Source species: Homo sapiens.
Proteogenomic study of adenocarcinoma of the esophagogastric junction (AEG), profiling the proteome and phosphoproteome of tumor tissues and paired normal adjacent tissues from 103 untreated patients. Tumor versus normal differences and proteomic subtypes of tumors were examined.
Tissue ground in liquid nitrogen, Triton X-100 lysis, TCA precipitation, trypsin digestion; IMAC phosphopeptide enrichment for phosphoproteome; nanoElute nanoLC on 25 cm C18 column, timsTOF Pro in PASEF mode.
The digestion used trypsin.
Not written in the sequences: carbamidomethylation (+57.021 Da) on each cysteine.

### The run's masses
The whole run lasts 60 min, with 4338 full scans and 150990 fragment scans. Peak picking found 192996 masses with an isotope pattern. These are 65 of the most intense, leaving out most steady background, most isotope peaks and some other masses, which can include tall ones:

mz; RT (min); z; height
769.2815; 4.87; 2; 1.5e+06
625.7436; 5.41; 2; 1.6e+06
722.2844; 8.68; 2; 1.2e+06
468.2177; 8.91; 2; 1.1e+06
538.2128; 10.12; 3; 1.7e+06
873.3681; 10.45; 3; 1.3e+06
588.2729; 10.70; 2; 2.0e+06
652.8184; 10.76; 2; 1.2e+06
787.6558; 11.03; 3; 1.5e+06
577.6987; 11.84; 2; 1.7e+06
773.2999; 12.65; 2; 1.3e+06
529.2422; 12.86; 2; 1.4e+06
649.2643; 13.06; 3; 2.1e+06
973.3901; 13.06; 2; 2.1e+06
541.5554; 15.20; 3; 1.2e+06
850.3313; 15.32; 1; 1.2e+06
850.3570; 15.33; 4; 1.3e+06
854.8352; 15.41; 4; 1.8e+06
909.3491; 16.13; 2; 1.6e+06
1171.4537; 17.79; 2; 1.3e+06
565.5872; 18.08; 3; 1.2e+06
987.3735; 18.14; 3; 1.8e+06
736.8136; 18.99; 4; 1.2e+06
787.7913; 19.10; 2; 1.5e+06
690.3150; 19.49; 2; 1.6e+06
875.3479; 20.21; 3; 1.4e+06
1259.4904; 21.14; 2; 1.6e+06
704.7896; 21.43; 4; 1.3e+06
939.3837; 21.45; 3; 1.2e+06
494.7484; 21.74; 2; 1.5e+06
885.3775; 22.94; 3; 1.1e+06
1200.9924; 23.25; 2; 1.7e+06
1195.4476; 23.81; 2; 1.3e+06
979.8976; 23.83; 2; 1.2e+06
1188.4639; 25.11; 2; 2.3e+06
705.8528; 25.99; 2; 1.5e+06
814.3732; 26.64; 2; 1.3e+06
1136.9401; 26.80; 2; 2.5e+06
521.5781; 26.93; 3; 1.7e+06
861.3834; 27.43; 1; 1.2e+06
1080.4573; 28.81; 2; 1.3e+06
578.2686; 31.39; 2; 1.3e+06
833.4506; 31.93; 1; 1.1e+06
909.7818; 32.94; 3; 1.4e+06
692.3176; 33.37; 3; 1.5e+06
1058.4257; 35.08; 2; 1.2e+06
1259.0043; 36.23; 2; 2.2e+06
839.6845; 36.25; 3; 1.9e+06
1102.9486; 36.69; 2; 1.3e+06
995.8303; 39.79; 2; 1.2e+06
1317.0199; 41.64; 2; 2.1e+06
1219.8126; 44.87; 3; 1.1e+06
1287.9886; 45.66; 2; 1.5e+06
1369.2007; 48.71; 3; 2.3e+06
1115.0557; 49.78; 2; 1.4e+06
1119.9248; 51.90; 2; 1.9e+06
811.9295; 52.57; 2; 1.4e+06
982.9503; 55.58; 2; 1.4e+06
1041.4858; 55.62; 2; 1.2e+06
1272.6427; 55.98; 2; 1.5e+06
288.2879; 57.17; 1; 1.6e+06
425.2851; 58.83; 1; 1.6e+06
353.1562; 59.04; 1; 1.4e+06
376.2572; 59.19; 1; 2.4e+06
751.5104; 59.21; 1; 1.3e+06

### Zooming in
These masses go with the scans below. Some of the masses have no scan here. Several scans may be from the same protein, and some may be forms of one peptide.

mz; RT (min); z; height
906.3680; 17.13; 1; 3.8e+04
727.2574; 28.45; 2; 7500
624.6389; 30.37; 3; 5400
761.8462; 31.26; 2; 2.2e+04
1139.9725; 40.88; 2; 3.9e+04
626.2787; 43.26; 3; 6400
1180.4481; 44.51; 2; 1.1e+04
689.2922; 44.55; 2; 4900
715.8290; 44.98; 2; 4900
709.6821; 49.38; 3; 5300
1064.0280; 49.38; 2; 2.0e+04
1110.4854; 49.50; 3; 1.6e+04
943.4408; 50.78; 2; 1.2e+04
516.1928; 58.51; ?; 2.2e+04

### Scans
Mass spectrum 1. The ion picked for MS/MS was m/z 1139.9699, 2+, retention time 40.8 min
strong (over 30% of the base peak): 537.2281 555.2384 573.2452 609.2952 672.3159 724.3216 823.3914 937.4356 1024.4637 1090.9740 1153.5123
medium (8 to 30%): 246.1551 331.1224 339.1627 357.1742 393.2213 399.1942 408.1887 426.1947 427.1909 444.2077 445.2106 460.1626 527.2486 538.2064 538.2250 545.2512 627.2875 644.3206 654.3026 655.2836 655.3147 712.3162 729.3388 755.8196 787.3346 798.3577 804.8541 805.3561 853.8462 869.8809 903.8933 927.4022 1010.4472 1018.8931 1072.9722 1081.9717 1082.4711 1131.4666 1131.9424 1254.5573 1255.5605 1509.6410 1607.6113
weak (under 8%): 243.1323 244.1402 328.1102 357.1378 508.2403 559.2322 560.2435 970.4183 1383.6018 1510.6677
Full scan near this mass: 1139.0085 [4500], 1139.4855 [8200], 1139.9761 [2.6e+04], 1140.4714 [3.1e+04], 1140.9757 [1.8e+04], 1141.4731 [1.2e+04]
Rank 1: ELNSEVGS[Phospho]ETESNVDSEFAR
Assignment confidence: very strong
Marked peaks: 243.1323 -> b2, 246.1551 -> y2, 331.1224 -> internal NSE, 339.1627 -> b3-H2O, 357.1742 -> b3, 393.2213 -> y3, 426.1947 -> b4-H2O, 444.2077 -> b4, 545.2512 -> a5, 555.2384 -> b5-H2O, 573.2452 -> b5, 609.2952 -> y5, 644.3206 -> a6, 654.3026 -> b6-H2O, 655.2836 -> b6-NH3, 672.3159 -> b6, 712.3162 -> b7-NH3, 724.3216 -> y6, 729.3388 -> b7, 798.3577 -> b8-H3PO4, 804.8541 -> y15-H3PO4²⁺, 805.3561 -> y15-H3PO4²⁺ 13C, 823.3914 -> y7, 853.8462 -> y15²⁺, 927.4022 -> b9-H3PO4, 937.4356 -> y8, 1018.8931 -> y18²⁺, 1024.4637 -> y9, 1090.9740 -> p-H3PO4²⁺, 1131.4666 -> p-NH3²⁺, 1153.5123 -> y10, 1254.5573 -> y11, 1255.5605 -> y11 13C, 1383.6018 -> y12, 1509.6410 -> y14-H3PO4, 1607.6113 -> y14

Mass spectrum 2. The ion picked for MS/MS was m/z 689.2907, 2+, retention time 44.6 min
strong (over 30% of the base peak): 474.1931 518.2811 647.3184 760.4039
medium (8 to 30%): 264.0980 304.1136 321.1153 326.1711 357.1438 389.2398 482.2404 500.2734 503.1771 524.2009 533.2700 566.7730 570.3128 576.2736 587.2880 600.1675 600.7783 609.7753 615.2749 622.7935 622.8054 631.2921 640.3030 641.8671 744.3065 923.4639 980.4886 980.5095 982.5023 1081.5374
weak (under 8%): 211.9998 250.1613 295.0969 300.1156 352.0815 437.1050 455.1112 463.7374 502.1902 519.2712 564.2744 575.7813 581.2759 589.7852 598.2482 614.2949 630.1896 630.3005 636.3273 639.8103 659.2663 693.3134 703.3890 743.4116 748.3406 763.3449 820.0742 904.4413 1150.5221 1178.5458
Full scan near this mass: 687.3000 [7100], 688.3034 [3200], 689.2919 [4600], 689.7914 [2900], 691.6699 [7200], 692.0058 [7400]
Rank 1: ES[Phospho]TGYLEELEK
Assignment confidence: strong
Marked peaks: 300.1156 -> b3-H3PO4, 357.1438 -> b4-H3PO4, 389.2398 -> y3, 437.1050 -> b4-H2O, 455.1112 -> b4, 482.2404 -> y8-NH3²⁺, 500.2734 -> y4-H2O, 518.2811 -> y4, 575.7813 -> y10-H3PO4²⁺, 600.1675 -> b5-H2O, 630.3005 -> y5-NH3, 640.3030 -> p-H3PO4²⁺, 647.3184 -> y5, 760.4039 -> y6, 923.4639 -> y7, 980.4886 -> y8, 1081.5374 -> y9

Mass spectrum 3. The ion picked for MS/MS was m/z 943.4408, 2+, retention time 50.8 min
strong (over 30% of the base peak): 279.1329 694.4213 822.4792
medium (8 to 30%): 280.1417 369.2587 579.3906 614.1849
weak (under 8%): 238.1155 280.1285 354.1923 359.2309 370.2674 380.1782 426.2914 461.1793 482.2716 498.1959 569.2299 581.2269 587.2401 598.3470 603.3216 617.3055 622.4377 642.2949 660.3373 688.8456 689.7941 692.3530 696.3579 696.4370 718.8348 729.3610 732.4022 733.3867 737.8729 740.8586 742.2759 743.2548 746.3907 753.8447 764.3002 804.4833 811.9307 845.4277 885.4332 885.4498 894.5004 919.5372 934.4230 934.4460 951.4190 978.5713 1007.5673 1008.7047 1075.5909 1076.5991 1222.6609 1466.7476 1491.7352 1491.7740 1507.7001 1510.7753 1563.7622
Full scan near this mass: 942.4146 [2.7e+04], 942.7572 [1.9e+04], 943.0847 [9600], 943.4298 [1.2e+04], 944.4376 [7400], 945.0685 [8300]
Rank 1: VIRPLDQPS[Phospho]SFDATPY
Assignment confidence: weak
Competing matches: VIRPLDQPSS[Phospho]FDATPY (weak)
The doubt is over which residue is modified.
Marked peaks under the best match: 279.1329 -> y2, 369.2587 -> b3, 380.1782 -> y3, 482.2716 -> internal RPLD, 579.3906 -> b5, 614.1849 -> internal PS[Phospho]SFD, 694.4213 -> b6, 753.8447 -> b13²⁺, 822.4792 -> b7, 919.5372 -> b8, 934.4460 -> p-H2O²⁺, 1075.5909 -> b10-H3PO4, 1076.5991 -> b10-H3PO4 13C, 1222.6609 -> b11-H3PO4

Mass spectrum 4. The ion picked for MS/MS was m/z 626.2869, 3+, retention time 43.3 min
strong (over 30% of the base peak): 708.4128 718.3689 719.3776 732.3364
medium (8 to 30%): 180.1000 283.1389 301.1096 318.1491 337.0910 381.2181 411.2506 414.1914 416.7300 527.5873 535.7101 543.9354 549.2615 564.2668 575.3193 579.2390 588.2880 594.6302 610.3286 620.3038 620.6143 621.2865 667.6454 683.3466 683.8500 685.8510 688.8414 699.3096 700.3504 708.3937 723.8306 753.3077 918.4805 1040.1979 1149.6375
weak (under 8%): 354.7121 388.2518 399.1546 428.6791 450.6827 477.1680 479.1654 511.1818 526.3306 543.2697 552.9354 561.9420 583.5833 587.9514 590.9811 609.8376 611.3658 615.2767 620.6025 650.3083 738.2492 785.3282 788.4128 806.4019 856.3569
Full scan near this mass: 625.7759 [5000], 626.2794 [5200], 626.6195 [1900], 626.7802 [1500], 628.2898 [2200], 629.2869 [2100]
Rank 1: DANIM[Oxidation]S[Phospho]PGSSLPSLHVR
Assignment confidence: strong
Marked peaks: 301.1096 -> b3, 354.7121 -> y6²⁺, 411.2506 -> y3, 414.1914 -> b4, 564.2668 -> y15³⁺, 575.3193 -> y11²⁺, 587.9514 -> y16³⁺, 588.2880 -> y16³⁺ 13C, 609.8376 -> y12-H3PO4²⁺, 611.3658 -> y5, 620.6143 -> p-NH3³⁺, 650.3083 -> y12-NH3²⁺, 683.3466 -> y13-H3PO4²⁺, 683.8500 -> y13-H3PO4²⁺ 13C, 708.4128 -> y6, 723.8306 -> y13-NH3²⁺, 732.3364 -> y13²⁺, 1149.6375 -> y11

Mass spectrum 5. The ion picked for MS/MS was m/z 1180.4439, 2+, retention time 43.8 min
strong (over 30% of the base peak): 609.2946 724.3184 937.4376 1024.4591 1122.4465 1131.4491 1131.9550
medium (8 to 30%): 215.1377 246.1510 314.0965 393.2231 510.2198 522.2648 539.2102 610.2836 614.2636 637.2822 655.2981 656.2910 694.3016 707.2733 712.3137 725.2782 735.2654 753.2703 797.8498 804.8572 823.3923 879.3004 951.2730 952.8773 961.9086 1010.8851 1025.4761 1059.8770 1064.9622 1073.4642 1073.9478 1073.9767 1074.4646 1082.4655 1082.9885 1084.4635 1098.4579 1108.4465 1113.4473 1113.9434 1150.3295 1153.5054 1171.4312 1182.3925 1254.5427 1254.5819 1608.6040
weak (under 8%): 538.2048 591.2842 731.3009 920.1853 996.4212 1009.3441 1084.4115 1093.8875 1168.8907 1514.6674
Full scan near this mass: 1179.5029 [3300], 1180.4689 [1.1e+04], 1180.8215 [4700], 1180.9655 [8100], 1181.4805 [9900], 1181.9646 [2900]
Relative to scan 1, this peptide measures about 80.95 Da heavier. The peaks in common include that scan's y3, y5, y6, y7, y8, y9, y10 and y11. Moved by the same mass: that scan's b6 to 753.2703.
Rank 1: ELN[Deamidated]S[Phospho]EVGS[Phospho]ETESNVDSEFAR
Assignment confidence: strong
Marked peaks: 215.1377 -> a2, 246.1510 -> y2, 393.2231 -> y3, 522.2648 -> y4, 591.2842 -> y5-H2O, 609.2946 -> y5, 655.2981 -> b6-H3PO4, 712.3137 -> b7-H3PO4, 724.3184 -> y6, 735.2654 -> b6-H2O, 753.2703 -> b6, 804.8572 -> y15-H3PO4²⁺, 823.3923 -> y7, 879.3004 -> b8-H3PO4, 937.4376 -> y8, 952.8773 -> y17-H3PO4²⁺, 1024.4591 -> y9, 1131.4491 -> p-H3PO4²⁺, 1131.9550 -> p-H3PO4²⁺ 13C, 1153.5054 -> y10, 1171.4312 -> p-H2O²⁺, 1254.5427 -> y11

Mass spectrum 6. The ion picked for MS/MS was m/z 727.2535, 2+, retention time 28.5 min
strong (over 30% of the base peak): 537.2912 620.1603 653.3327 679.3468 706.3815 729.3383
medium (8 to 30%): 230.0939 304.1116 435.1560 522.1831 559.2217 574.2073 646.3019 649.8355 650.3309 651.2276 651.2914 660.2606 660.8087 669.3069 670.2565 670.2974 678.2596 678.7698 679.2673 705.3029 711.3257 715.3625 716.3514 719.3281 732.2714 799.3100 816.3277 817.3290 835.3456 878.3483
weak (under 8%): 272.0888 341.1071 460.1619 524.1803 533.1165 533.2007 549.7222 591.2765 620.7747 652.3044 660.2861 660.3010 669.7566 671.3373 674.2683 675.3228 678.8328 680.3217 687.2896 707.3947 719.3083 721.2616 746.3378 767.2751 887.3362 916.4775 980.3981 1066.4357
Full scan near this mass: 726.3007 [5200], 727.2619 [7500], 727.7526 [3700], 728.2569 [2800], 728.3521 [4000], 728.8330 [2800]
Rank 1: DSSSTNLESMDTS[Phospho]
Assignment confidence: strong
Competing matches: DSSSTNLES[Phospho]MDTS (very weak); DSSSTNLESMDT[Phospho]S (very weak)
The doubt is over which residue is modified.
Marked peaks under the best match: 272.0888 -> b3-H2O, 304.1116 -> y3-H3PO4, 435.1560 -> y4-H3PO4, 460.1619 -> b5-H2O, 522.1831 -> y5-H3PO4, 574.2073 -> b6-H2O, 620.1603 -> y5, 651.2276 -> y6-H3PO4, 678.2596 -> p-H3PO4²⁺, 687.2896 -> b7-H2O, 705.3029 -> b7, 816.3277 -> b8-H2O, 817.3290 -> b8-NH3, 878.3483 -> y8-H3PO4, 1066.4357 -> y10-H3PO4

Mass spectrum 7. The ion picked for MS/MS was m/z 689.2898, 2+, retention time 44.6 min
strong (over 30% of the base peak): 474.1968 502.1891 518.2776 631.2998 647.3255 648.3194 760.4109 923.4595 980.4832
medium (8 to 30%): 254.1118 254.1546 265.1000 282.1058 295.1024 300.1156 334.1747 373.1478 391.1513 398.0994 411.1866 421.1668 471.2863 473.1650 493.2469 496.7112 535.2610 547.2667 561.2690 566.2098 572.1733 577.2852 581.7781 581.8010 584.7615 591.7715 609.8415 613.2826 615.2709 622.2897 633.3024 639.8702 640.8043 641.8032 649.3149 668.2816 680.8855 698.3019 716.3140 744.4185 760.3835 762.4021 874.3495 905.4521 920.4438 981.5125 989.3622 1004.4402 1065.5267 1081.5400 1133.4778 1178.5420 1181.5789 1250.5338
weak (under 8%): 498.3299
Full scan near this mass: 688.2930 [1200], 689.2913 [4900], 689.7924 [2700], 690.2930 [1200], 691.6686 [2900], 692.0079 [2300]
The same precursor as scan 2 and at about the same time. The peaks in common include that scan's y4, y5, y6, y7, y8 and y9.
Rank 1: ES[Phospho]TGYLEELEK
Assignment confidence: very strong
Marked peaks: 300.1156 -> b3-H3PO4, 334.1747 -> internal GYL, 398.0994 -> b3, 518.2776 -> y4, 647.3255 -> y5, 760.4109 -> y6, 905.4521 -> y7-H2O, 923.4595 -> y7, 980.4832 -> y8, 989.3622 -> b8, 1004.4402 -> b9-H3PO4, 1081.5400 -> y9, 1133.4778 -> b10-H3PO4

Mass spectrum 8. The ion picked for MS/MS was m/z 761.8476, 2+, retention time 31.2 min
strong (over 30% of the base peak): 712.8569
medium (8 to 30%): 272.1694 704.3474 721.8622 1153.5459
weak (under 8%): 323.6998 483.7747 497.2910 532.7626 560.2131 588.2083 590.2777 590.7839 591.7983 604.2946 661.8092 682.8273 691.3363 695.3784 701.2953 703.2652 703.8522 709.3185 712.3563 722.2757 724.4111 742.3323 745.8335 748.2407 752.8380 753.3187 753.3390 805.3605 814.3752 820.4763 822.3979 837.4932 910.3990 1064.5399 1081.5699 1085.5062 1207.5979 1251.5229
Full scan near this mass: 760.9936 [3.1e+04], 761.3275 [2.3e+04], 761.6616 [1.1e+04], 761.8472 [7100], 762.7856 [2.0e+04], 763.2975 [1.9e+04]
Rank 1: VEMVYSLLSMLGT[Phospho]
Assignment confidence: very weak
Competing matches: VEMVYSLLS[Phospho]MLGT (very weak)
The doubt is over which residue is modified.
Marked peaks under the best match: 588.2083 -> y5, 701.2953 -> y6, 709.3185 -> b6, 712.8569 -> p-H3PO4²⁺, 752.8380 -> p-H2O²⁺, 753.3390 -> p-NH3²⁺, 814.3752 -> y7, 822.3979 -> b7, 1153.5459 -> b10

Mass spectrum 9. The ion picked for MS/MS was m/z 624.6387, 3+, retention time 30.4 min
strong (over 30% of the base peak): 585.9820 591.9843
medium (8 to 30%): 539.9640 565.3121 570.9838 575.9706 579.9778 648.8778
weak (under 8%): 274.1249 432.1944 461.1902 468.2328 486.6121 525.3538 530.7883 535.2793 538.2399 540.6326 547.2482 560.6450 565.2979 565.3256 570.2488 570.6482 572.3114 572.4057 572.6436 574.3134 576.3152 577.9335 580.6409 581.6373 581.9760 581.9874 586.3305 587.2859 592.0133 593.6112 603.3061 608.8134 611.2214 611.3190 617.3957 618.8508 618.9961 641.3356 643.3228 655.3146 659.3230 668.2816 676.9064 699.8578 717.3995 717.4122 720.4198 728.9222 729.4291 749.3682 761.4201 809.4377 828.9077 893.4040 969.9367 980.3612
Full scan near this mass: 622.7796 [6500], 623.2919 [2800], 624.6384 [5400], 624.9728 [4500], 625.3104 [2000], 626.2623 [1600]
Rank 1: SS[Phospho]PSHTISRPIPM[Oxidation]PIR
Assignment confidence: weak
Competing matches: S[Phospho]SPSHTISRPIPM[Oxidation]PIR (very weak); SSPS[Phospho]HTISRPIPM[Oxidation]PIR (very weak)
The doubt is over which residue is modified.
Marked peaks under the best match: 468.2328 -> b9-H3PO4²⁺, 539.9640 -> y14³⁺, 591.9843 -> p-H3PO4³⁺, 648.8778 -> y11²⁺, 717.4122 -> y12²⁺, 809.4377 -> y14²⁺

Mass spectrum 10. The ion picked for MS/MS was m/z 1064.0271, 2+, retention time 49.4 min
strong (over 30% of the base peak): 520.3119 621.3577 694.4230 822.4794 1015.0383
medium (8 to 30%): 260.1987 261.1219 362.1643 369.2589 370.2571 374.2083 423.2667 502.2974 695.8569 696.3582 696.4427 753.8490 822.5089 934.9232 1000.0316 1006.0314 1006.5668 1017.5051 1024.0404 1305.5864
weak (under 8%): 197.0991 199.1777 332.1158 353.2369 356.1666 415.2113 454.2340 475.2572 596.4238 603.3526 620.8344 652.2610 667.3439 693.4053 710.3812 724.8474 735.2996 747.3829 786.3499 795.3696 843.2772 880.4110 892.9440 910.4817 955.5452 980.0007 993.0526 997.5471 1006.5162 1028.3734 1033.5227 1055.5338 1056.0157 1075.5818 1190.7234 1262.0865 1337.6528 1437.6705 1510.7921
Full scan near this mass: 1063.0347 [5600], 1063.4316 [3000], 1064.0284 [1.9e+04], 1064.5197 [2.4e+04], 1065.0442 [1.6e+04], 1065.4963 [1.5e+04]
Rank 1: VIRPLDQPSS[Phospho]FDATPYIK
Assignment confidence: strong
Competing matches: VIRPLDQPS[Phospho]SFDATPYIK (very weak)
The doubt is over which residue is modified.
Marked peaks under the best match: 260.1987 -> y2, 261.1219 -> internal PY, 369.2589 -> b3, 374.2083 -> internal PYI, 423.2667 -> y3, 475.2572 -> internal TPYI, 502.2974 -> y4-H2O, 520.3119 -> y4, 603.3526 -> y5-H2O, 621.3577 -> y5, 694.4230 -> b6, 753.8490 -> b13²⁺, 795.3696 -> b14-H2O²⁺, 822.4794 -> b7, 1006.5668 -> b9, 1015.0383 -> p-H3PO4²⁺, 1075.5818 -> b10-H3PO4, 1305.5864 -> y11

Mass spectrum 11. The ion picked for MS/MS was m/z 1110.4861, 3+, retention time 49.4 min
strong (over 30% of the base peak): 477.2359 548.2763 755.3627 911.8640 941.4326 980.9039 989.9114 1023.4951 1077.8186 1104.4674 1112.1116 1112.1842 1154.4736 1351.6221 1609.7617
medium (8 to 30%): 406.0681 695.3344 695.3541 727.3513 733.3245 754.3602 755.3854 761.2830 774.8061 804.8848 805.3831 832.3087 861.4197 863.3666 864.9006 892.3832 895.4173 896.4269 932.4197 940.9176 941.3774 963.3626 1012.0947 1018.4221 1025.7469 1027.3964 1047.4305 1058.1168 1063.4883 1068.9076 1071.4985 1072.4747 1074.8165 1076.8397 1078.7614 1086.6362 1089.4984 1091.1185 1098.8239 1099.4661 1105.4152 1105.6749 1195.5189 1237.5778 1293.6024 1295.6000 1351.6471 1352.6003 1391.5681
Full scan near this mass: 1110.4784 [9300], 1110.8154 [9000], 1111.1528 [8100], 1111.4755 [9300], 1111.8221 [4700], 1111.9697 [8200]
Rank 1: SASACSTPTHT[Phospho]PQDSLTGVGGDVQEAFAQSSR
Assignment confidence: very weak
Competing matches: S[Phospho]ASACSTPTHTPQDSLTGVGGDVQEAFAQSSR (very weak); SASACST[Phospho]PTHTPQDSLTGVGGDVQEAFAQSSR (very weak); SASACS[Phospho]TPTHTPQDSLTGVGGDVQEAFAQSSR (very weak)
The doubt is over which residue is modified.
Marked peaks under the best match: 477.2359 -> y4, 548.2763 -> y5, 695.3541 -> y6, 754.3602 -> y15²⁺, 761.2830 -> b14²⁺, 804.8848 -> y16²⁺, 805.3831 -> y16²⁺ 13C, 861.4197 -> y17²⁺, 863.3666 -> b9, 895.4173 -> y8, 896.4269 -> y18-NH3²⁺, 911.8640 -> b17²⁺, 940.9176 -> b19-H3PO4²⁺, 980.9039 -> b19-H2O²⁺, 989.9114 -> b19²⁺, 1018.4221 -> b20²⁺, 1023.4951 -> y9, 1077.8186 -> p-H3PO4³⁺, 1104.4674 -> b22²⁺, 1237.5778 -> y11, 1351.6221 -> y13, 1391.5681 -> b27²⁺

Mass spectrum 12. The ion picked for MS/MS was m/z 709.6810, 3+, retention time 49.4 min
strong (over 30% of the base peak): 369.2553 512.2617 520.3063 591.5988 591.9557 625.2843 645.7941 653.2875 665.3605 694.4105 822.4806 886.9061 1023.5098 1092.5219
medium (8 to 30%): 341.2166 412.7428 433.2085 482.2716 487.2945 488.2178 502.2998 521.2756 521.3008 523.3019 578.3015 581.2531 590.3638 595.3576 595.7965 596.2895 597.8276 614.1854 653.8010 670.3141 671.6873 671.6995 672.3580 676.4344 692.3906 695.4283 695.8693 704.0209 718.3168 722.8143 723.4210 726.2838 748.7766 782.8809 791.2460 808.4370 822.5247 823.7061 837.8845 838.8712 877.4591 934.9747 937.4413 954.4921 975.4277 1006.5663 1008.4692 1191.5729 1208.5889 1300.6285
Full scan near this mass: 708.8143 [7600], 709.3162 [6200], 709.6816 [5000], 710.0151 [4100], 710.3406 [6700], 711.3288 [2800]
The same neutral mass as scan 10, in a different charge state and at about the same time. Recurring here: that scan's b3, b6, b7, b9 and y4.
Rank 1: VIRPLDQPSS[Phospho]FDATPYIK
Assignment confidence: strong
Marked peaks: 369.2553 -> b3, 433.2085 -> internal ATPY, 482.2716 -> internal RPLD, 502.2998 -> y4-H2O, 512.2617 -> y9-H3PO4²⁺, 520.3063 -> y4, 614.1854 -> internal PSS[Phospho]FD, 653.2875 -> y11²⁺, 692.3906 -> y6, 694.4105 -> b6, 704.0209 -> p-NH3³⁺, 718.3168 -> b12²⁺, 822.4806 -> b7, 954.4921 -> y8, 1006.5663 -> b9, 1023.5098 -> y9-H3PO4

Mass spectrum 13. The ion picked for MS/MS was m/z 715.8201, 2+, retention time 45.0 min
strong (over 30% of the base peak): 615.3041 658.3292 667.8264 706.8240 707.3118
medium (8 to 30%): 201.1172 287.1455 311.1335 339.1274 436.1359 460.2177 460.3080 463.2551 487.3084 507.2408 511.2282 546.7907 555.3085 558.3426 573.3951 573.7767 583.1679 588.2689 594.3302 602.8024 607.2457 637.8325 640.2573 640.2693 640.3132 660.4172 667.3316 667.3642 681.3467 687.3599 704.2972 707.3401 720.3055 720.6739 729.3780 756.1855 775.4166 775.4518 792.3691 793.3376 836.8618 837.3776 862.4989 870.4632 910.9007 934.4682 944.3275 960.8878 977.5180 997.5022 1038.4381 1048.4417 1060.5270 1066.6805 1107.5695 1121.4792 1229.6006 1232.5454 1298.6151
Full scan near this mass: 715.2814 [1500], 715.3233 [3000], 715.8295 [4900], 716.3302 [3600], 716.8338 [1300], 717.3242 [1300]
Rank 1: QAS[Phospho]SDSDSILSLK
Assignment confidence: weak
Competing matches: QASS[Phospho]DSDSILSLK (weak)
The doubt is over which residue is modified.
Marked peaks under the best match: 460.3080 -> y4, 573.3951 -> y5, 602.8024 -> y12-H3PO4²⁺, 660.4172 -> y6, 706.8240 -> p-H2O²⁺, 707.3118 -> p-NH3²⁺, 775.4518 -> y7, 862.4989 -> y8, 977.5180 -> y9

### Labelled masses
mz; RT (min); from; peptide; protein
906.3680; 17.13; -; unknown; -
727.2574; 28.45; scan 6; DSSSTNLESMDTS[Phospho] (site uncertain); CAND1
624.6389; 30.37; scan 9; SS[Phospho]PSHTISRPIPM[Oxidation]PIR (site uncertain); DTNA
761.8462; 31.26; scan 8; VEMVYSLLSMLGT[Phospho] (only a guess); APC, if the peptide is right
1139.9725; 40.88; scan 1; ELNSEVGS[Phospho]ETESNVDSEFAR; DTNA
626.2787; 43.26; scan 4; DANIM[Oxidation]S[Phospho]PGSSLPSLHVR; APC
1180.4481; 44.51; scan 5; ELN[Deamidated]S[Phospho]EVGS[Phospho]ETESNVDSEFAR; DTNA
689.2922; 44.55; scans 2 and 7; ES[Phospho]TGYLEELEK; APC
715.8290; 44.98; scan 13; QAS[Phospho]SDSDSILSLK (site uncertain); APC
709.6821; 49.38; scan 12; VIRPLDQPSS[Phospho]FDATPYIK; CAND1
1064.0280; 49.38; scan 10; VIRPLDQPSS[Phospho]FDATPYIK (site uncertain); CAND1
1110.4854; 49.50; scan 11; SASACSTPTHT[Phospho]PQDSLTGVGGDVQEAFAQSSR (only a guess); DTNA, if the peptide is right
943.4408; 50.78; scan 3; VIRPLDQPS[Phospho]SFDATPY (site uncertain); CAND1
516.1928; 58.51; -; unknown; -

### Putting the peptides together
- Scans 1, 5 and 9: 2 peptides of Dystrobrevin alpha (DTNA, Q9Y4J8). These scans cover residues 563-578 and 634-653 of its 743 residues. Scan 11 may belong here too.
- Scans 2, 4, 7 and 13: 3 peptides of Adenomatous polyposis coli protein (APC, P25054). These scans cover residues 129-139, 739-755 and 2127-2139 of its 2843 residues. Scan 8 may belong here too.
- Scans 3, 6, 10 and 12: 3 peptides of Cullin-associated NEDD8-dissociated protein 1 (CAND1, Q86VP6). These scans cover residues 549-566 and 1218-1230 of its 1230 residues.